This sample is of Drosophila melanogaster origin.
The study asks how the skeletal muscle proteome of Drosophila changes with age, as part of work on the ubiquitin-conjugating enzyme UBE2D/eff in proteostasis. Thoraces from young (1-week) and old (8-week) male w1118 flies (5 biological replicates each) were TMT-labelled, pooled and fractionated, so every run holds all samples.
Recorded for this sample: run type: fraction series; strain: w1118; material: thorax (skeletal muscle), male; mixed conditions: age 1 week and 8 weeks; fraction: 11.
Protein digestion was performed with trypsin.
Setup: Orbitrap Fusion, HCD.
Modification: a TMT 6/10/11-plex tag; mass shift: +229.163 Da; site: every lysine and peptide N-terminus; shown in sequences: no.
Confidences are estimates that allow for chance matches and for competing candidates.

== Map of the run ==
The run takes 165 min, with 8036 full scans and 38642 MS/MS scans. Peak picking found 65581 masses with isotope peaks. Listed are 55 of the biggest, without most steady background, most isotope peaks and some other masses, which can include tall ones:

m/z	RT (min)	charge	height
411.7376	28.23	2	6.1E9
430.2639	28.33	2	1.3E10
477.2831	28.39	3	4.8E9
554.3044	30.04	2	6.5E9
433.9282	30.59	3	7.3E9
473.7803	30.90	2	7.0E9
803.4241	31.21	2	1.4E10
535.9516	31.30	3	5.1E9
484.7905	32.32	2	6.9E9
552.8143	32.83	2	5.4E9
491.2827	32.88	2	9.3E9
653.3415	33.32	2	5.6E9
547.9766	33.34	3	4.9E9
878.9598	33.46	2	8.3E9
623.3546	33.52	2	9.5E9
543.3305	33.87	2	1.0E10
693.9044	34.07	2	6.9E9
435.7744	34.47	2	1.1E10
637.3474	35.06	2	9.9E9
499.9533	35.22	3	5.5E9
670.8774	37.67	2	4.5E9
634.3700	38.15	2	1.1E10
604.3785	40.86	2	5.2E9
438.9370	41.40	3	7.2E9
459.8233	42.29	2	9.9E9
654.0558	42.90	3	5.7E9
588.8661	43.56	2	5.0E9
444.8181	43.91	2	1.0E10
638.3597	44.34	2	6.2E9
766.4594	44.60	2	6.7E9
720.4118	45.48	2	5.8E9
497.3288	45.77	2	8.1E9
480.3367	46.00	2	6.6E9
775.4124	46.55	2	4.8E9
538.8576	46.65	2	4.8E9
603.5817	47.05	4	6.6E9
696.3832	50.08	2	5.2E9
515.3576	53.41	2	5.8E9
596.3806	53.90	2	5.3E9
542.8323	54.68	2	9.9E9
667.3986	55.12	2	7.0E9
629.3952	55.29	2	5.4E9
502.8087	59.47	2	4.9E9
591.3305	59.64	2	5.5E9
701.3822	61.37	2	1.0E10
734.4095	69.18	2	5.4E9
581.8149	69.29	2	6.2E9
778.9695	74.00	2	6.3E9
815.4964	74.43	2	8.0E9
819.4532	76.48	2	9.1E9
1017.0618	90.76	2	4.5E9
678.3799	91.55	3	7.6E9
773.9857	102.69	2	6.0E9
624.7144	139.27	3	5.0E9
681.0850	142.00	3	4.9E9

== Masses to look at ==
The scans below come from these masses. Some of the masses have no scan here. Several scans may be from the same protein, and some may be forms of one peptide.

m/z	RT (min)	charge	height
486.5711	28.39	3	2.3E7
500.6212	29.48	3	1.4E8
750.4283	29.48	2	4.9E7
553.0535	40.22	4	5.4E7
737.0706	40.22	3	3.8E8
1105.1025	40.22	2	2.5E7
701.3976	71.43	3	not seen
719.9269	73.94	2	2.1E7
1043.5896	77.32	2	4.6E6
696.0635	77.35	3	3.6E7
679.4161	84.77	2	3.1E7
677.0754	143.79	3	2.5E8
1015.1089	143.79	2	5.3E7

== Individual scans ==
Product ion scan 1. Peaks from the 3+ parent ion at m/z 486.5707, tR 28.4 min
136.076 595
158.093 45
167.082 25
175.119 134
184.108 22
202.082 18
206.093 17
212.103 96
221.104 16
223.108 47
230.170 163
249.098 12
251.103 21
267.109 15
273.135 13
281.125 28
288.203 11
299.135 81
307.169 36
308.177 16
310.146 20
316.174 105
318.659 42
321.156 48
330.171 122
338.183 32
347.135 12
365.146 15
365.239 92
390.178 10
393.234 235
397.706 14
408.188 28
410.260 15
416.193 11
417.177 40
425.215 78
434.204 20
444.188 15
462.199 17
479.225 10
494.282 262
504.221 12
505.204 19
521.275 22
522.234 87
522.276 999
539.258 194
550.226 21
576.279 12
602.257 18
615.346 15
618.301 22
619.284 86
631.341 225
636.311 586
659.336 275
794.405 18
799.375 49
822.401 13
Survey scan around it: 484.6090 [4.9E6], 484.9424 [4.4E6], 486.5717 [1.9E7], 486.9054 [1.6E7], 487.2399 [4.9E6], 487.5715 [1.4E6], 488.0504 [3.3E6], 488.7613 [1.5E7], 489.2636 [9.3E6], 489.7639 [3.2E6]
Peak labels: 175.119 (y1+) | 338.183 (y2+) | 425.215 (y3+) | 539.258 (y4+) | 636.311 (y5+) | 318.659 (y5++) | 799.375 (y6+) | 393.234 (b1+) | 522.276 (b2+) | 659.336 (b3+) | 330.171 (b3++) | 822.401 (b4+) | 158.093 (y1-NH3+) | 321.156 (y2-NH3+) | 408.188 (y3-NH3+) | 522.234 (y4-NH3+) | 618.301 (y5-H2O+) | 619.284 (y5-NH3+) | 310.146 (y5-NH3++) | 365.239 (a1+) | 494.282 (a2+) | 631.341 (a3+) | 794.405 (a4+) | 184.108 (int(PN-CO)) | 202.082 (int(NS)) | 212.103 (int(PN)) | 223.108 (int(SY-CO)) | 249.098 (int(EH-H2O)) | 251.103 (int(SY)) | 267.109 (int(EH)) | 281.125 (int(PNS-H2O)) | 299.135 (int(PNS)) | 347.135 (int(NSY-H2O)) | 365.146 (int(NSY)) | 462.199 (int(YPNS)) | 136.076 (imm(Y)) | 230.170 (intact tag)
Possible identities:
1. YEHYPNSYR, 0.99

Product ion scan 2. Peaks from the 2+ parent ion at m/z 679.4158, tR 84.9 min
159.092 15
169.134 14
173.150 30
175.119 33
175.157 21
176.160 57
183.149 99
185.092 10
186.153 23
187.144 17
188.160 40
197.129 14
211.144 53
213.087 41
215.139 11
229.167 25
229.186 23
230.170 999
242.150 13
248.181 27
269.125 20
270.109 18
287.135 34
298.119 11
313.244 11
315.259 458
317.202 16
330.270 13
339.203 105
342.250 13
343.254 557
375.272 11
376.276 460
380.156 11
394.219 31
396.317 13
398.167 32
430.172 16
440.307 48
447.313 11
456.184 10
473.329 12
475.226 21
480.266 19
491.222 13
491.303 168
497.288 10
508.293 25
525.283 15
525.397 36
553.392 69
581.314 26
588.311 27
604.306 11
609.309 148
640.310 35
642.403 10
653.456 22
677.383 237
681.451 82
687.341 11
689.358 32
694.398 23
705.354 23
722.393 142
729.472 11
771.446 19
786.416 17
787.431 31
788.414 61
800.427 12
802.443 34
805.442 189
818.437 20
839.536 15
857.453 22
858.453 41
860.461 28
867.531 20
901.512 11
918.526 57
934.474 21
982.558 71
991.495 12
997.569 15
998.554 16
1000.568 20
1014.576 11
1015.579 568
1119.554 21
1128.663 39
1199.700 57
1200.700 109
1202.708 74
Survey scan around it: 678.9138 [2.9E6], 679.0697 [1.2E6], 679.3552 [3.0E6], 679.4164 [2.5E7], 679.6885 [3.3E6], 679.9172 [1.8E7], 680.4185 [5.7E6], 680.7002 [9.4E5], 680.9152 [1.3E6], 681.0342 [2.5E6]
Peak labels: 376.276 (y1+) | 491.303 (y2+) | 677.383 (y3+) | 805.442 (y4+) | 918.526 (y5+) | 1015.579 (y6+) | 508.293 (y6++) | 343.254 (b1+) | 440.307 (b2+) | 553.392 (b3+) | 681.451 (b4+) | 867.531 (b5+) | 982.558 (b6+) | 787.431 (y4-H2O+) | 788.414 (y4-NH3+) | 394.219 (y4-H2O++) | 997.569 (y6-H2O+) | 998.554 (y6-NH3+) | 315.259 (a1+) | 525.397 (a3+) | 653.456 (a4+) | 839.536 (a5+) | 183.149 (int(PI-CO)) | 211.144 (int(PI)) | 242.150 (int(IQ)) | 339.203 (int(PIQ)) | 430.172 (int(QWD)) | 525.283 (int(PIQW)) | 640.310 (int(PIQWD)) | 159.092 (imm(W)) | 230.170 (intact tag)
Possible identities:
1. LPIQWDK, 0.99

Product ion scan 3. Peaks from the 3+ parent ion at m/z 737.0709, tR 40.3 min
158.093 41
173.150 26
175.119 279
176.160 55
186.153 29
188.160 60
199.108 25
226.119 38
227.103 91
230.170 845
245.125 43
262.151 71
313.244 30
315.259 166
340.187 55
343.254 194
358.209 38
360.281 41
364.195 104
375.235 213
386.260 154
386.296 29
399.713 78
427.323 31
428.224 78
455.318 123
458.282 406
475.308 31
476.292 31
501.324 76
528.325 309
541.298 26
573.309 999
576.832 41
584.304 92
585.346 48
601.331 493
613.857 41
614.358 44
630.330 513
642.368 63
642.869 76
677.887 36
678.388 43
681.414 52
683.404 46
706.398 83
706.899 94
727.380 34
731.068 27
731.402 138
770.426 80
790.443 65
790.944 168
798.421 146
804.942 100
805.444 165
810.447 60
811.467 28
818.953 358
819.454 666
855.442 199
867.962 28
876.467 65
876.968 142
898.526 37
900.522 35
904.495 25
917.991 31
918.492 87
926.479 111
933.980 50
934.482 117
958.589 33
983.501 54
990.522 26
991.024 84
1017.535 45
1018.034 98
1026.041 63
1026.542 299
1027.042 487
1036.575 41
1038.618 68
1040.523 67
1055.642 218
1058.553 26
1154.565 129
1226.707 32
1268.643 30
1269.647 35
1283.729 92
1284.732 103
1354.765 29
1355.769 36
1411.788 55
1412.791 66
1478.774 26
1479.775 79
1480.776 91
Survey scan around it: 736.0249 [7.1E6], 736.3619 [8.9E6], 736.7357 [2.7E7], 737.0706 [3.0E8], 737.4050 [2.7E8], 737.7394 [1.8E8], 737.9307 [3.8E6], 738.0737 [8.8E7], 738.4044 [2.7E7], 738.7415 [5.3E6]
Peak labels: 175.119 (y1+) | 262.151 (y2+) | 375.235 (y3+) | 601.331 (y5+) | 958.589 (y6+) | 1055.642 (y7+) | 528.325 (y7++) | 585.346 (y8++) | 1226.707 (y9+) | 613.857 (y9++) | 1283.729 (y10+) | 642.368 (y10++) | 1354.765 (y11+) | 677.887 (y11++) | 1411.788 (y12+) | 706.398 (y12++) | 790.443 (y14++) | 818.953 (y15++) | 876.467 (y16++) | 933.980 (y17++) | 343.254 (b1+) | 458.282 (b2+) | 573.309 (b3+) | 630.330 (b4+) | 727.380 (b5+) | 798.421 (b6+) | 855.442 (b7+) | 926.479 (b8+) | 983.501 (b9+) | 1040.523 (b10+) | 1154.565 (b11+) | 804.942 (b13++) | 917.991 (b15++) | 158.093 (y1-NH3+) | 245.125 (y2-NH3+) | 358.209 (y3-NH3+) | 584.304 (y5-NH3+) | 1038.618 (y7-NH3+) | 576.832 (y8-NH3++) | 810.447 (y15-NH3++) | 315.259 (a1+) | 770.426 (a6+) | 731.068 (parent-H2O+++) | 731.402 (parent-NH3+++) | 199.108 (int(PE-CO)) | 226.119 (int(GPA)) | 227.103 (int(PE)) | 340.187 (int(PEL)) | 427.323 (int(PK-CO)) | 455.318 (int(PK)) | 681.414 (int(PKPE)) | 230.170 (intact tag) | 614.358 (y9++ isotope) | 642.869 (y10++ isotope) | 678.388 (y11++ isotope) | 706.899 (y12++ isotope) | 805.444 (b13++ isotope) | 819.454 (y15++ isotope) | 1284.732 (y10+ isotope) | 1355.769 (y11+ isotope) | 1412.791 (y12+ isotope)
Possible identities:
1. LDDGPAGAGGNPKPELSR, 0.99

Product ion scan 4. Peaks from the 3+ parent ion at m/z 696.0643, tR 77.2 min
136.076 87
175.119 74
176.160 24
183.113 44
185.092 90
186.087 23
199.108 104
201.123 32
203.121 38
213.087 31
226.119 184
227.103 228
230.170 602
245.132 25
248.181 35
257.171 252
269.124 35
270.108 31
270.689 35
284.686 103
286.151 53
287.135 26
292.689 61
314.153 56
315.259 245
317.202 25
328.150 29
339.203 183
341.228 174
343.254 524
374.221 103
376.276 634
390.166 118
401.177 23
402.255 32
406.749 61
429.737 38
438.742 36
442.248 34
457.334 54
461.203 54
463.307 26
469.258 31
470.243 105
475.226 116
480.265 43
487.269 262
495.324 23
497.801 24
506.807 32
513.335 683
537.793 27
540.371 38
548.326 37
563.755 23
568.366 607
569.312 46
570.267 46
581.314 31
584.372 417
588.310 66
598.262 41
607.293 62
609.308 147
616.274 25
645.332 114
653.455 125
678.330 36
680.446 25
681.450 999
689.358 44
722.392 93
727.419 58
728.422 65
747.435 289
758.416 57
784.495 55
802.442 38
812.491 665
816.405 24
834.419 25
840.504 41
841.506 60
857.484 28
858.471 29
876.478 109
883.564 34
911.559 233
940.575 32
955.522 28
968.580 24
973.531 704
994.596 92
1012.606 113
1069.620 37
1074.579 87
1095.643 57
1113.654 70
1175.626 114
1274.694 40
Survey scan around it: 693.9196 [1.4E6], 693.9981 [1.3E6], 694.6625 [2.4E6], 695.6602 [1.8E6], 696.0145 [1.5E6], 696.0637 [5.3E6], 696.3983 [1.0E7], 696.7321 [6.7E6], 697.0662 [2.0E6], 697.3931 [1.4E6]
Peak labels: 376.276 (y1+) | 513.335 (y2+) | 257.171 (y2++) | 584.372 (y3+) | 292.689 (y3++) | 747.435 (y4+) | 374.221 (y4++) | 876.478 (y5+) | 438.742 (y5++) | 973.531 (y6+) | 487.269 (y6++) | 1074.579 (y7+) | 537.793 (y7++) | 1175.626 (y8+) | 588.310 (y8++) | 1274.694 (y9+) | 343.254 (b1+) | 568.366 (b3+) | 681.450 (b4+) | 812.491 (b5+) | 911.559 (b6+) | 1012.606 (b7+) | 1113.654 (b8+) | 495.324 (y2-H2O+) | 858.471 (y5-H2O+) | 429.737 (y5-H2O++) | 955.522 (y6-H2O+) | 994.596 (b7-H2O+) | 1095.643 (b8-H2O+) | 315.259 (a1+) | 540.371 (a3+) | 653.455 (a4+) | 784.495 (a5+) | 883.564 (a6+) | 183.113 (int(VT-H2O)) | 199.108 (int(TP)) | 201.123 (int(VT)) | 226.119 (int(PQ)) | 227.103 (int(PE)) | 245.132 (int(LM)) | 328.150 (int(TPE)) | 339.203 (int(PQL)) | 390.166 (int(PEY)) | 461.203 (int(PEYA)) | 470.243 (int(PQLM)) | 569.312 (int(PQLMV)) | 598.262 (int(PEYAH)) | 136.076 (imm(Y)) | 230.170 (intact tag)
Possible identities:
1. IPQLMVTTPEYAHK, 0.99

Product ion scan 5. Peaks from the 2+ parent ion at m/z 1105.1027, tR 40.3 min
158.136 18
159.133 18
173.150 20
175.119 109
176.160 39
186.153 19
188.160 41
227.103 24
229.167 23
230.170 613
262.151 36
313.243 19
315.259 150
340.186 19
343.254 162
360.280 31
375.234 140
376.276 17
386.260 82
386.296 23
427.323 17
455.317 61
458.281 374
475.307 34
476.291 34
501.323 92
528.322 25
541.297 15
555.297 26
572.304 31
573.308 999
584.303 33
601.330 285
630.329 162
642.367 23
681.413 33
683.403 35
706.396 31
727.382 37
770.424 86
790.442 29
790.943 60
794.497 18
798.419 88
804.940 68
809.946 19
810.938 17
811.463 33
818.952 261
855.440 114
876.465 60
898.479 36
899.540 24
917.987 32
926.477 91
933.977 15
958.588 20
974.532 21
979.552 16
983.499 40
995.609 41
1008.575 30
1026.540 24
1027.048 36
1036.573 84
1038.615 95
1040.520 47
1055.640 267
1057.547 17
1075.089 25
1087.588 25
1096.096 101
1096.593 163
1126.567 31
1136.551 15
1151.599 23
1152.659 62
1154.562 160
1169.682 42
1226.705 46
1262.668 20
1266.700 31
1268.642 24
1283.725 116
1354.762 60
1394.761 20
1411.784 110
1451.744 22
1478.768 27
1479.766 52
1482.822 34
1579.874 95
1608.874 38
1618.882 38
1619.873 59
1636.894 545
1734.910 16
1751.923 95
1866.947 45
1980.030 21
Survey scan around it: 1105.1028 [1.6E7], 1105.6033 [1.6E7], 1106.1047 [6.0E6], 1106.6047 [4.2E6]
Same neutral mass as scan 3, at another charge and at about the same time. The peaks in common include that scan's y10++, y11+, y12+, y12++, y14++, y15++, y16++ and y17++.
Peak labels: 175.119 (y1+) | 262.151 (y2+) | 375.234 (y3+) | 601.330 (y5+) | 958.588 (y6+) | 1055.640 (y7+) | 1169.682 (y8+) | 1226.705 (y9+) | 1283.725 (y10+) | 642.367 (y10++) | 1354.762 (y11+) | 1411.784 (y12+) | 706.396 (y12++) | 1482.822 (y13+) | 1579.874 (y14+) | 790.442 (y14++) | 1636.894 (y15+) | 818.952 (y15++) | 1751.923 (y16+) | 876.465 (y16++) | 1866.947 (y17+) | 933.977 (y17++) | 343.254 (b1+) | 458.281 (b2+) | 573.308 (b3+) | 630.329 (b4+) | 727.382 (b5+) | 798.419 (b6+) | 855.440 (b7+) | 926.477 (b8+) | 983.499 (b9+) | 1040.520 (b10+) | 1154.562 (b11+) | 1608.874 (b13+) | 804.940 (b13++) | 917.987 (b15++) | 974.532 (b16++) | 584.303 (y5-NH3+) | 1038.615 (y7-NH3+) | 1152.659 (y8-NH3+) | 1266.700 (y10-NH3+) | 1394.761 (y12-NH3+) | 1618.882 (y15-H2O+) | 1619.873 (y15-NH3+) | 809.946 (y15-H2O++) | 1734.910 (y16-NH3+) | 555.297 (b3-H2O+) | 1136.551 (b11-H2O+) | 315.259 (a1+) | 770.424 (a6+) | 898.479 (a8+) | 1126.567 (a11+) | 1096.096 (parent-H2O++) | 1096.593 (parent-NH3++) | 227.103 (int(PE)) | 340.186 (int(PEL)) | 427.323 (int(PK-CO)) | 455.317 (int(PK)) | 681.413 (int(PKPE)) | 794.497 (int(PKPEL)) | 230.170 (intact tag)
Possible identities:
1. LDDGPAGAGGNPKPELSR, 0.99

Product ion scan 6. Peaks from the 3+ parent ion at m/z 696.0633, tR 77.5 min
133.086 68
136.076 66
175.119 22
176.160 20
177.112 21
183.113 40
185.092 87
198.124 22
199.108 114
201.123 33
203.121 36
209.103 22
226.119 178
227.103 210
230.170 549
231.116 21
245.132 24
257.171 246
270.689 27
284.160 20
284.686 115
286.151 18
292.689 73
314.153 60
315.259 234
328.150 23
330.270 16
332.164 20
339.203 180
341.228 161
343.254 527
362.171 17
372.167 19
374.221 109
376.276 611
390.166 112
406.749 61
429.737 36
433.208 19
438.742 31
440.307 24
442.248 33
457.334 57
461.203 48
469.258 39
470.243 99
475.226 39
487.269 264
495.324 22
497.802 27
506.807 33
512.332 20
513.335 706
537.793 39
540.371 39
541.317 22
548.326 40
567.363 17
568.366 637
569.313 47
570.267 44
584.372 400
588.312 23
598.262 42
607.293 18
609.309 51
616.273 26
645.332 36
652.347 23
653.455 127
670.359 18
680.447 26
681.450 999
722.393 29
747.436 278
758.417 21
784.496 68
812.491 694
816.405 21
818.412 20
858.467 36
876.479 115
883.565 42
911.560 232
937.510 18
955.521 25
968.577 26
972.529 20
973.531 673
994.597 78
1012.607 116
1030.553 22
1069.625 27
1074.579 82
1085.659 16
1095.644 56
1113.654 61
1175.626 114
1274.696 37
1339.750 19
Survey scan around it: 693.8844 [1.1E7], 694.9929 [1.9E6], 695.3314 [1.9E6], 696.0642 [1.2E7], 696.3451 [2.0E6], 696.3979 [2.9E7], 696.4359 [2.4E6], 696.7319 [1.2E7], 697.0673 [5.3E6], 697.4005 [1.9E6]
Same precursor as scan 4 and at about the same time. Shared peaks include that scan's y5++, y6+, y6++, y7+, y7++, y8+, y8++ and y9+.
Peak labels: 376.276 (y1+) | 513.335 (y2+) | 257.171 (y2++) | 584.372 (y3+) | 292.689 (y3++) | 747.436 (y4+) | 374.221 (y4++) | 876.479 (y5+) | 438.742 (y5++) | 973.531 (y6+) | 487.269 (y6++) | 1074.579 (y7+) | 537.793 (y7++) | 1175.626 (y8+) | 588.312 (y8++) | 1274.696 (y9+) | 343.254 (b1+) | 440.307 (b2+) | 568.366 (b3+) | 681.450 (b4+) | 812.491 (b5+) | 911.560 (b6+) | 1012.607 (b7+) | 1113.654 (b8+) | 1339.750 (b10+) | 495.324 (y2-H2O+) | 858.467 (y5-H2O+) | 429.737 (y5-H2O++) | 955.521 (y6-H2O+) | 994.597 (b7-H2O+) | 1095.644 (b8-H2O+) | 315.259 (a1+) | 540.371 (a3+) | 653.455 (a4+) | 784.496 (a5+) | 883.565 (a6+) | 1085.659 (a8+) | 183.113 (int(VT-H2O)) | 198.124 (int(PQ-CO)) | 199.108 (int(TP)) | 201.123 (int(VT)) | 203.121 (int(MV-CO)) | 209.103 (int(AH)) | 226.119 (int(PQ)) | 227.103 (int(PE)) | 231.116 (int(MV)) | 245.132 (int(LM)) | 314.153 (int(MVT-H2O)) | 328.150 (int(TPE)) | 332.164 (int(MVT)) | 339.203 (int(PQL)) | 372.167 (int(YAH)) | 390.166 (int(PEY)) | 433.208 (int(MVTT)) | 461.203 (int(PEYA)) | 470.243 (int(PQLM)) | 569.313 (int(PQLMV)) | 598.262 (int(PEYAH)) | 670.359 (int(PQLMVT)) | 136.076 (imm(Y)) | 230.170 (intact tag)
Possible identities:
1. IPQLMVTTPEYAHK, 0.99

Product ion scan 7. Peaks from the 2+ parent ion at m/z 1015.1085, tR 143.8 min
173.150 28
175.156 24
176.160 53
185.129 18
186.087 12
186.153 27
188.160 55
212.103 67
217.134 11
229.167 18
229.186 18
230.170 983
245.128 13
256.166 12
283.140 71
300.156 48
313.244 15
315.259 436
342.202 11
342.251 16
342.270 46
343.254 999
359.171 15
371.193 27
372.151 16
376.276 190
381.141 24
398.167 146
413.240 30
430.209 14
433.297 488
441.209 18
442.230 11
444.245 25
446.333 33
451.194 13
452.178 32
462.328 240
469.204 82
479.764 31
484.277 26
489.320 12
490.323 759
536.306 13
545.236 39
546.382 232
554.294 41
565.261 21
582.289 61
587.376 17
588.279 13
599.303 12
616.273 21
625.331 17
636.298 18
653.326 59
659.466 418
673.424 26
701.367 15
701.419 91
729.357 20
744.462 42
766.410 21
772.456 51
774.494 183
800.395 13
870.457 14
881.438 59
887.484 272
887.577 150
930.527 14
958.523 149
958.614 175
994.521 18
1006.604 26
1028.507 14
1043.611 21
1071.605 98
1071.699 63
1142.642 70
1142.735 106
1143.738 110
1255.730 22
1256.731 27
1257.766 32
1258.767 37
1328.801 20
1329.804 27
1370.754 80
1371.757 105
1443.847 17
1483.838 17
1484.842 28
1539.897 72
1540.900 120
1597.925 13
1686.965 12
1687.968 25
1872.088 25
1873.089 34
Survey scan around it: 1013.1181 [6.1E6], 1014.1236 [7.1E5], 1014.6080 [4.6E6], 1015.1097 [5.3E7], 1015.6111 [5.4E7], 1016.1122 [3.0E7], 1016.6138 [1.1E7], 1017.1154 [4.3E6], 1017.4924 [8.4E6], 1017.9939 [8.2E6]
Peak labels: 376.276 (y1+) | 433.297 (y2+) | 546.382 (y3+) | 659.466 (y4+) | 774.494 (y5+) | 887.577 (y6+) | 958.614 (y7+) | 1071.699 (y8+) | 1142.735 (y9+) | 1257.766 (y10+) | 1328.801 (y11+) | 1539.897 (y13+) | 1686.965 (y14+) | 343.254 (b1+) | 490.323 (b2+) | 587.376 (b3+) | 701.419 (b4+) | 772.456 (b5+) | 887.484 (b6+) | 958.523 (b7+) | 1071.605 (b8+) | 1142.642 (b9+) | 1255.730 (b10+) | 1370.754 (b11+) | 1483.838 (b12+) | 870.457 (b6-NH3+) | 315.259 (a1+) | 462.328 (a2+) | 673.424 (a4+) | 744.462 (a5+) | 930.527 (a7+) | 1043.611 (a8+) | 1006.604 (parent-NH3++) | 185.129 (int(AL)) | 186.087 (int(NA)) | 212.103 (int(PN)) | 217.134 (int(FP-CO)) | 245.128 (int(FP)) | 256.166 (int(ALA)) | 283.140 (int(PNA)) | 300.156 (int(DAL)) | 342.202 (int(LDL)) | 359.171 (int(FPN)) | 371.193 (int(ADAL)) | 372.151 (int(NADA)) | 398.167 (int(PNAD)) | 413.240 (int(LALD)) | 430.209 (int(FPNA)) | 469.204 (int(PNADA)) | 582.289 (int(PNADAL)) | 230.170 (intact tag) | 1143.738 (y9+ isotope) | 1256.731 (b10+ isotope) | 1258.767 (y10+ isotope) | 1329.804 (y11+ isotope) | 1371.757 (b11+ isotope) | 1484.842 (b12+ isotope) | 1540.900 (y13+ isotope)
Possible identities:
1. LFPNADALALDLLGK, 0.99

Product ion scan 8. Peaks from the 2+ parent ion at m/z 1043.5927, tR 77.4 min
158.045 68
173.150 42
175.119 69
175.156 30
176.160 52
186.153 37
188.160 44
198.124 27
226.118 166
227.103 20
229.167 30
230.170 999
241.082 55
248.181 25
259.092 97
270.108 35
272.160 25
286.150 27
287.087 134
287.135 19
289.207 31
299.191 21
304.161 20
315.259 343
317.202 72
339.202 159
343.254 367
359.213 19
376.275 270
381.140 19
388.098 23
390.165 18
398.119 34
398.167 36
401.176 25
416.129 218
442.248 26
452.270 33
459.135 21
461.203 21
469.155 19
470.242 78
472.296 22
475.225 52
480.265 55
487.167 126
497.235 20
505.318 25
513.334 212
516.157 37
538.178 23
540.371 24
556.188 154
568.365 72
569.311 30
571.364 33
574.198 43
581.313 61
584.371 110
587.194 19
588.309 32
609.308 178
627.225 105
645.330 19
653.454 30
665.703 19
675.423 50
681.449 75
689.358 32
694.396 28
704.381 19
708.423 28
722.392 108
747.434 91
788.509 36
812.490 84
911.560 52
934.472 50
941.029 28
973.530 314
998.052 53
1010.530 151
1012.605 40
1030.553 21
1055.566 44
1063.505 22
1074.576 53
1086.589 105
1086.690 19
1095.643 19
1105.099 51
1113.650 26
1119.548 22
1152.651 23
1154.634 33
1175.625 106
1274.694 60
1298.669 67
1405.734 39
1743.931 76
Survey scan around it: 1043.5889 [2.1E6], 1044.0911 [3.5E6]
Same neutral mass as scan 4, at another charge and at about the same time. Shared peaks include that scan's y1+, y2+, y3+, y4+, y6+, y7+, y8+ and y9+.
Peak labels: 376.275 (y1+) | 513.334 (y2+) | 584.371 (y3+) | 747.434 (y4+) | 973.530 (y6+) | 1074.576 (y7+) | 1175.625 (y8+) | 1274.694 (y9+) | 1405.734 (y10+) | 1743.931 (y13+) | 343.254 (b1+) | 568.365 (b3+) | 681.449 (b4+) | 812.490 (b5+) | 911.560 (b6+) | 1012.605 (b7+) | 1113.650 (b8+) | 1095.643 (b8-H2O+) | 315.259 (a1+) | 540.371 (a3+) | 653.454 (a4+) | 339.202 (int(PQL)) | 390.165 (int(PEY)) | 461.203 (int(PEYA)) | 470.242 (int(PQLM)) | 569.311 (int(PQLMV)) | 230.170 (intact tag)
Possible identities:
1. IPQLMVTTPEYAHK, 0.99

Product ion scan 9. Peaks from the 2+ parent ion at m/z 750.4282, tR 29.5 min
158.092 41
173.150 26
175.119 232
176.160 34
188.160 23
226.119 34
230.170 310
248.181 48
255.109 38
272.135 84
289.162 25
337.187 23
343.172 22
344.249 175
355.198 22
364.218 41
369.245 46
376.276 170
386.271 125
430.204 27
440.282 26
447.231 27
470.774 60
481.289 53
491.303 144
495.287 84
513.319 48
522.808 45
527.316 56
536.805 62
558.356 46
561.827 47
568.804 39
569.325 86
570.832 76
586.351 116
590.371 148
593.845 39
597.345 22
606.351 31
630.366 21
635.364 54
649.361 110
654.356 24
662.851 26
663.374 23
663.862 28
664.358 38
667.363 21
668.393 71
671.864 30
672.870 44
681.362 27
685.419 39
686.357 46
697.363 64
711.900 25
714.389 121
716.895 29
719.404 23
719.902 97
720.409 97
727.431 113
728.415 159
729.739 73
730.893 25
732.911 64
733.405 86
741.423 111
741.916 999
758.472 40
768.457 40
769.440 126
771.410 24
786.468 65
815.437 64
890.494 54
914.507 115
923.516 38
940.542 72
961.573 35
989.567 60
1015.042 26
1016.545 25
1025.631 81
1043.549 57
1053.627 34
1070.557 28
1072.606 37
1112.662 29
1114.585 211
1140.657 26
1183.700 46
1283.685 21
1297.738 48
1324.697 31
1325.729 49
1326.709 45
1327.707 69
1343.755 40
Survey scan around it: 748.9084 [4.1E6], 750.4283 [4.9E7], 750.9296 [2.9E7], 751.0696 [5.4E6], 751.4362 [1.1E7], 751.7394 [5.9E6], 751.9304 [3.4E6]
Peak labels: 175.119 (y1+) | 289.162 (y2+) | 447.231 (y4+) | 714.389 (y7+) | 815.437 (y8+) | 914.507 (y9+) | 1043.549 (y10+) | 1114.585 (y11+) | 386.271 (b1+) | 586.351 (b3+) | 685.419 (b4+) | 786.468 (b5+) | 940.542 (b7+) | 470.774 (b7++) | 1053.627 (b8+) | 527.316 (b8++) | 1140.657 (b9+) | 570.832 (b9++) | 606.351 (b10++) | 1325.729 (b11+) | 663.374 (b11++) | 158.092 (y1-NH3+) | 272.135 (y2-NH3+) | 343.172 (y3-NH3+) | 430.204 (y4-NH3+) | 697.363 (y7-NH3+) | 440.282 (b2-NH3+) | 569.325 (b3-NH3+) | 668.393 (b4-NH3+) | 768.457 (b5-H2O+) | 769.440 (b5-NH3+) | 923.516 (b7-NH3+) | 561.827 (b9-H2O++) | 597.345 (b10-H2O++) | 558.356 (a3+) | 758.472 (a5+) | 1025.631 (a8+) | 1112.662 (a9+) | 1297.738 (a11+) | 741.423 (parent-H2O++) | 741.916 (parent-NH3++) | 355.198 (int(VTPG)) | 230.170 (intact tag)
Possible identities:
1. RAEVTPGLSANR, 0.99

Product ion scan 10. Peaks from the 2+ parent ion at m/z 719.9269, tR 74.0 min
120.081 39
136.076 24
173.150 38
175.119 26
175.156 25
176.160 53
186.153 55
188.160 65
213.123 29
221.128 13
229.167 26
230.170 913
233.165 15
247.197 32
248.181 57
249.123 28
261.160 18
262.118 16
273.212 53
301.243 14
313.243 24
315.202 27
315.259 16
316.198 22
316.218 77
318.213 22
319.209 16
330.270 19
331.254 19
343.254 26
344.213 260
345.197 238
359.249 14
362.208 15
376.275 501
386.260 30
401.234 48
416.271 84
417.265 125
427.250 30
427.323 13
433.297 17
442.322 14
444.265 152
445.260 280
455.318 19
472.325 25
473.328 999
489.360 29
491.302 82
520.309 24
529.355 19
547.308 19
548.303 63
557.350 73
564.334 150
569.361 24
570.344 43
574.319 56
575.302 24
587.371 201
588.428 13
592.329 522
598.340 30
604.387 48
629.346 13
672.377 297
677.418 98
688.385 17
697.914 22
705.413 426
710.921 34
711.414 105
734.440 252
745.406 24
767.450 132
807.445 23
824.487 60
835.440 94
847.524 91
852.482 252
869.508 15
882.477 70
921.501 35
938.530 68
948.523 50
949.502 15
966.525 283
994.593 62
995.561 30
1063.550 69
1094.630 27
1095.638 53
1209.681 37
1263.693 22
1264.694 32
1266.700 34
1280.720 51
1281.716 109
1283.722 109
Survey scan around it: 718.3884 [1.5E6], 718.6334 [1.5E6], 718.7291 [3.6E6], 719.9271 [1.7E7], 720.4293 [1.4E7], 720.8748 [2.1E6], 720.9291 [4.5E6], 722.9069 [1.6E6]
Peak labels: 376.275 (y1+) | 473.328 (y2+) | 587.371 (y3+) | 734.440 (y4+) | 847.524 (y5+) | 994.593 (y6+) | 1095.638 (y7+) | 344.213 (b1+) | 445.260 (b2+) | 592.329 (b3+) | 705.413 (b4+) | 852.482 (b5+) | 966.525 (b6+) | 359.249 (y1-NH3+) | 455.318 (y2-H2O+) | 569.361 (y3-H2O+) | 570.344 (y3-NH3+) | 427.250 (b2-H2O+) | 574.319 (b3-H2O+) | 575.302 (b3-NH3+) | 688.385 (b4-NH3+) | 948.523 (b6-H2O+) | 949.502 (b6-NH3+) | 316.218 (a1+) | 417.265 (a2+) | 564.334 (a3+) | 677.418 (a4+) | 824.487 (a5+) | 938.530 (a6+) | 710.921 (parent-H2O++) | 711.414 (parent-NH3++) | 221.128 (int(TF-CO)) | 233.165 (int(FI-CO)) | 249.123 (int(TF)) | 261.160 (int(FI)) | 262.118 (int(FN)) | 362.208 (int(TFI)) | 120.081 (imm(F)) | 230.170 (intact tag)
Possible identities:
1. NTFIFNPK, 0.99

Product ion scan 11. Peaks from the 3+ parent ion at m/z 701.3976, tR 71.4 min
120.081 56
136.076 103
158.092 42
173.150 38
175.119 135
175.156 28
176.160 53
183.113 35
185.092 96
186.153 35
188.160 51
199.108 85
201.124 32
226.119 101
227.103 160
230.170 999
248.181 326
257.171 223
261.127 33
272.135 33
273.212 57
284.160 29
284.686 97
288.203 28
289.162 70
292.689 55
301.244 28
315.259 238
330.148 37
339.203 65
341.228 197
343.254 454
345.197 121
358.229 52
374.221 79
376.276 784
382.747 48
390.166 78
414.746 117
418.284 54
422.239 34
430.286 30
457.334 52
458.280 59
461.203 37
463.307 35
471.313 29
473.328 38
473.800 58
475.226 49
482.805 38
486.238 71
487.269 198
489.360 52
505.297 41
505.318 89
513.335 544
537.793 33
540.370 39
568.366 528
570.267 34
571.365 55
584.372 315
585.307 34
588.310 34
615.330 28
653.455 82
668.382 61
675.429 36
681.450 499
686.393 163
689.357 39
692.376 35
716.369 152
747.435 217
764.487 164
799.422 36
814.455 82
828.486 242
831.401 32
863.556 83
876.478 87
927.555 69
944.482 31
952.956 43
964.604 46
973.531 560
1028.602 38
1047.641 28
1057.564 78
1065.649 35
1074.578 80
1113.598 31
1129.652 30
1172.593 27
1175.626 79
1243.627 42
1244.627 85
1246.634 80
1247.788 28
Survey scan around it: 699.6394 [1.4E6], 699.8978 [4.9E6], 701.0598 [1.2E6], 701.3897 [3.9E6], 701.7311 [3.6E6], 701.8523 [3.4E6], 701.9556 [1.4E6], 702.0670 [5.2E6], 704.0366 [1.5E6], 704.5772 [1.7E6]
Relative to scan 4, the neutral mass is about 16.00 Da heavier. The peaks in common include that scan's y4+, y4++, y5+, y6+, y6++, y7+, y7++ and y8+. Shifted by that mass: that scan's b5+ to 828.486, b6+ to 927.555, b7+ to 1028.602, b8+ to 1129.652.
Peak labels: 376.276 (y1+) | 513.335 (y2+) | 257.171 (y2++) | 584.372 (y3+) | 292.689 (y3++) | 747.435 (y4+) | 374.221 (y4++) | 876.478 (y5+) | 973.531 (y6+) | 487.269 (y6++) | 1074.578 (y7+) | 537.793 (y7++) | 1175.626 (y8+) | 343.254 (b1+) | 568.366 (b3+) | 681.450 (b4+) | 828.486 (b5+) | 927.555 (b6+) | 1028.602 (b7+) | 1129.652 (b8+) | 764.487 (b5-CH4SO+) | 863.556 (b6-CH4SO+) | 964.604 (b7-CH4SO+) | 1065.649 (b8-CH4SO+) | 315.259 (a1+) | 540.370 (a3+) | 653.455 (a4+) | 183.113 (int(VT-H2O)) | 199.108 (int(TP)) | 201.124 (int(VT)) | 226.119 (int(PQ)) | 227.103 (int(PE)) | 261.127 (int(LM[Oxidation])) | 339.203 (int(PQL)) | 390.166 (int(PEY)) | 461.203 (int(PEYA)) | 486.238 (int(PQLM[Oxidation])) | 585.307 (int(PQLM[Oxidation]V)) | 136.076 (imm(Y)) | 230.170 (intact tag)
Possible identities:
1. IPQLM[Oxidation]VTTPEYAHK, 0.99

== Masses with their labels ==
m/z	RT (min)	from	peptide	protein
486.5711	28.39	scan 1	YEHYPNSYR	MIP05539p (Q8IN49)
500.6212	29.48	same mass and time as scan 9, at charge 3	RAEVTPGLSANR	Cyp28d1
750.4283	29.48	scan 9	RAEVTPGLSANR	Cyp28d1
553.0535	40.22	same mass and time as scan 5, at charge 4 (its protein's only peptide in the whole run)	LDDGPAGAGGNPKPELSR	GM14292p (Q9W4J4) (rests on one peptide)
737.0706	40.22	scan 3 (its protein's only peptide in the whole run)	LDDGPAGAGGNPKPELSR	GM14292p (Q9W4J4) (rests on one peptide)
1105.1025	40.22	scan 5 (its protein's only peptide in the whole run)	LDDGPAGAGGNPKPELSR	GM14292p (Q9W4J4) (rests on one peptide)
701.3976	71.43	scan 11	IPQLM[Oxidation]VTTPEYAHK	Cyp28d1
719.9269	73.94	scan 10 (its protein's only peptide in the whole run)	NTFIFNPK	Snmp1 (rests on one peptide)
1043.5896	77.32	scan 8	IPQLMVTTPEYAHK	Cyp28d1
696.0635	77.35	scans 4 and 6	IPQLMVTTPEYAHK	Cyp28d1
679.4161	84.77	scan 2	LPIQWDK	MIP05539p (Q8IN49)
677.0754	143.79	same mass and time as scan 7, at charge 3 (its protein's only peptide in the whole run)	LFPNADALALDLLGK	rl (rests on one peptide)
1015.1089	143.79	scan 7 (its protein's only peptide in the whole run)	LFPNADALALDLLGK	rl (rests on one peptide)

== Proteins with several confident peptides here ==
- Scans 1 and 2: 2 peptides of MIP05539p (Dmel\CG31195, Q8IN49). These scans cover residues 408-414 and 628-636 of its 807 residues.
- Scans 4, 6, 8, 9 and 11: 2 peptides of Probable cytochrome P450 28d1 (Cyp28d1, Q9VMT5). These scans cover residues 81-94 and 136-147 of its 502 residues.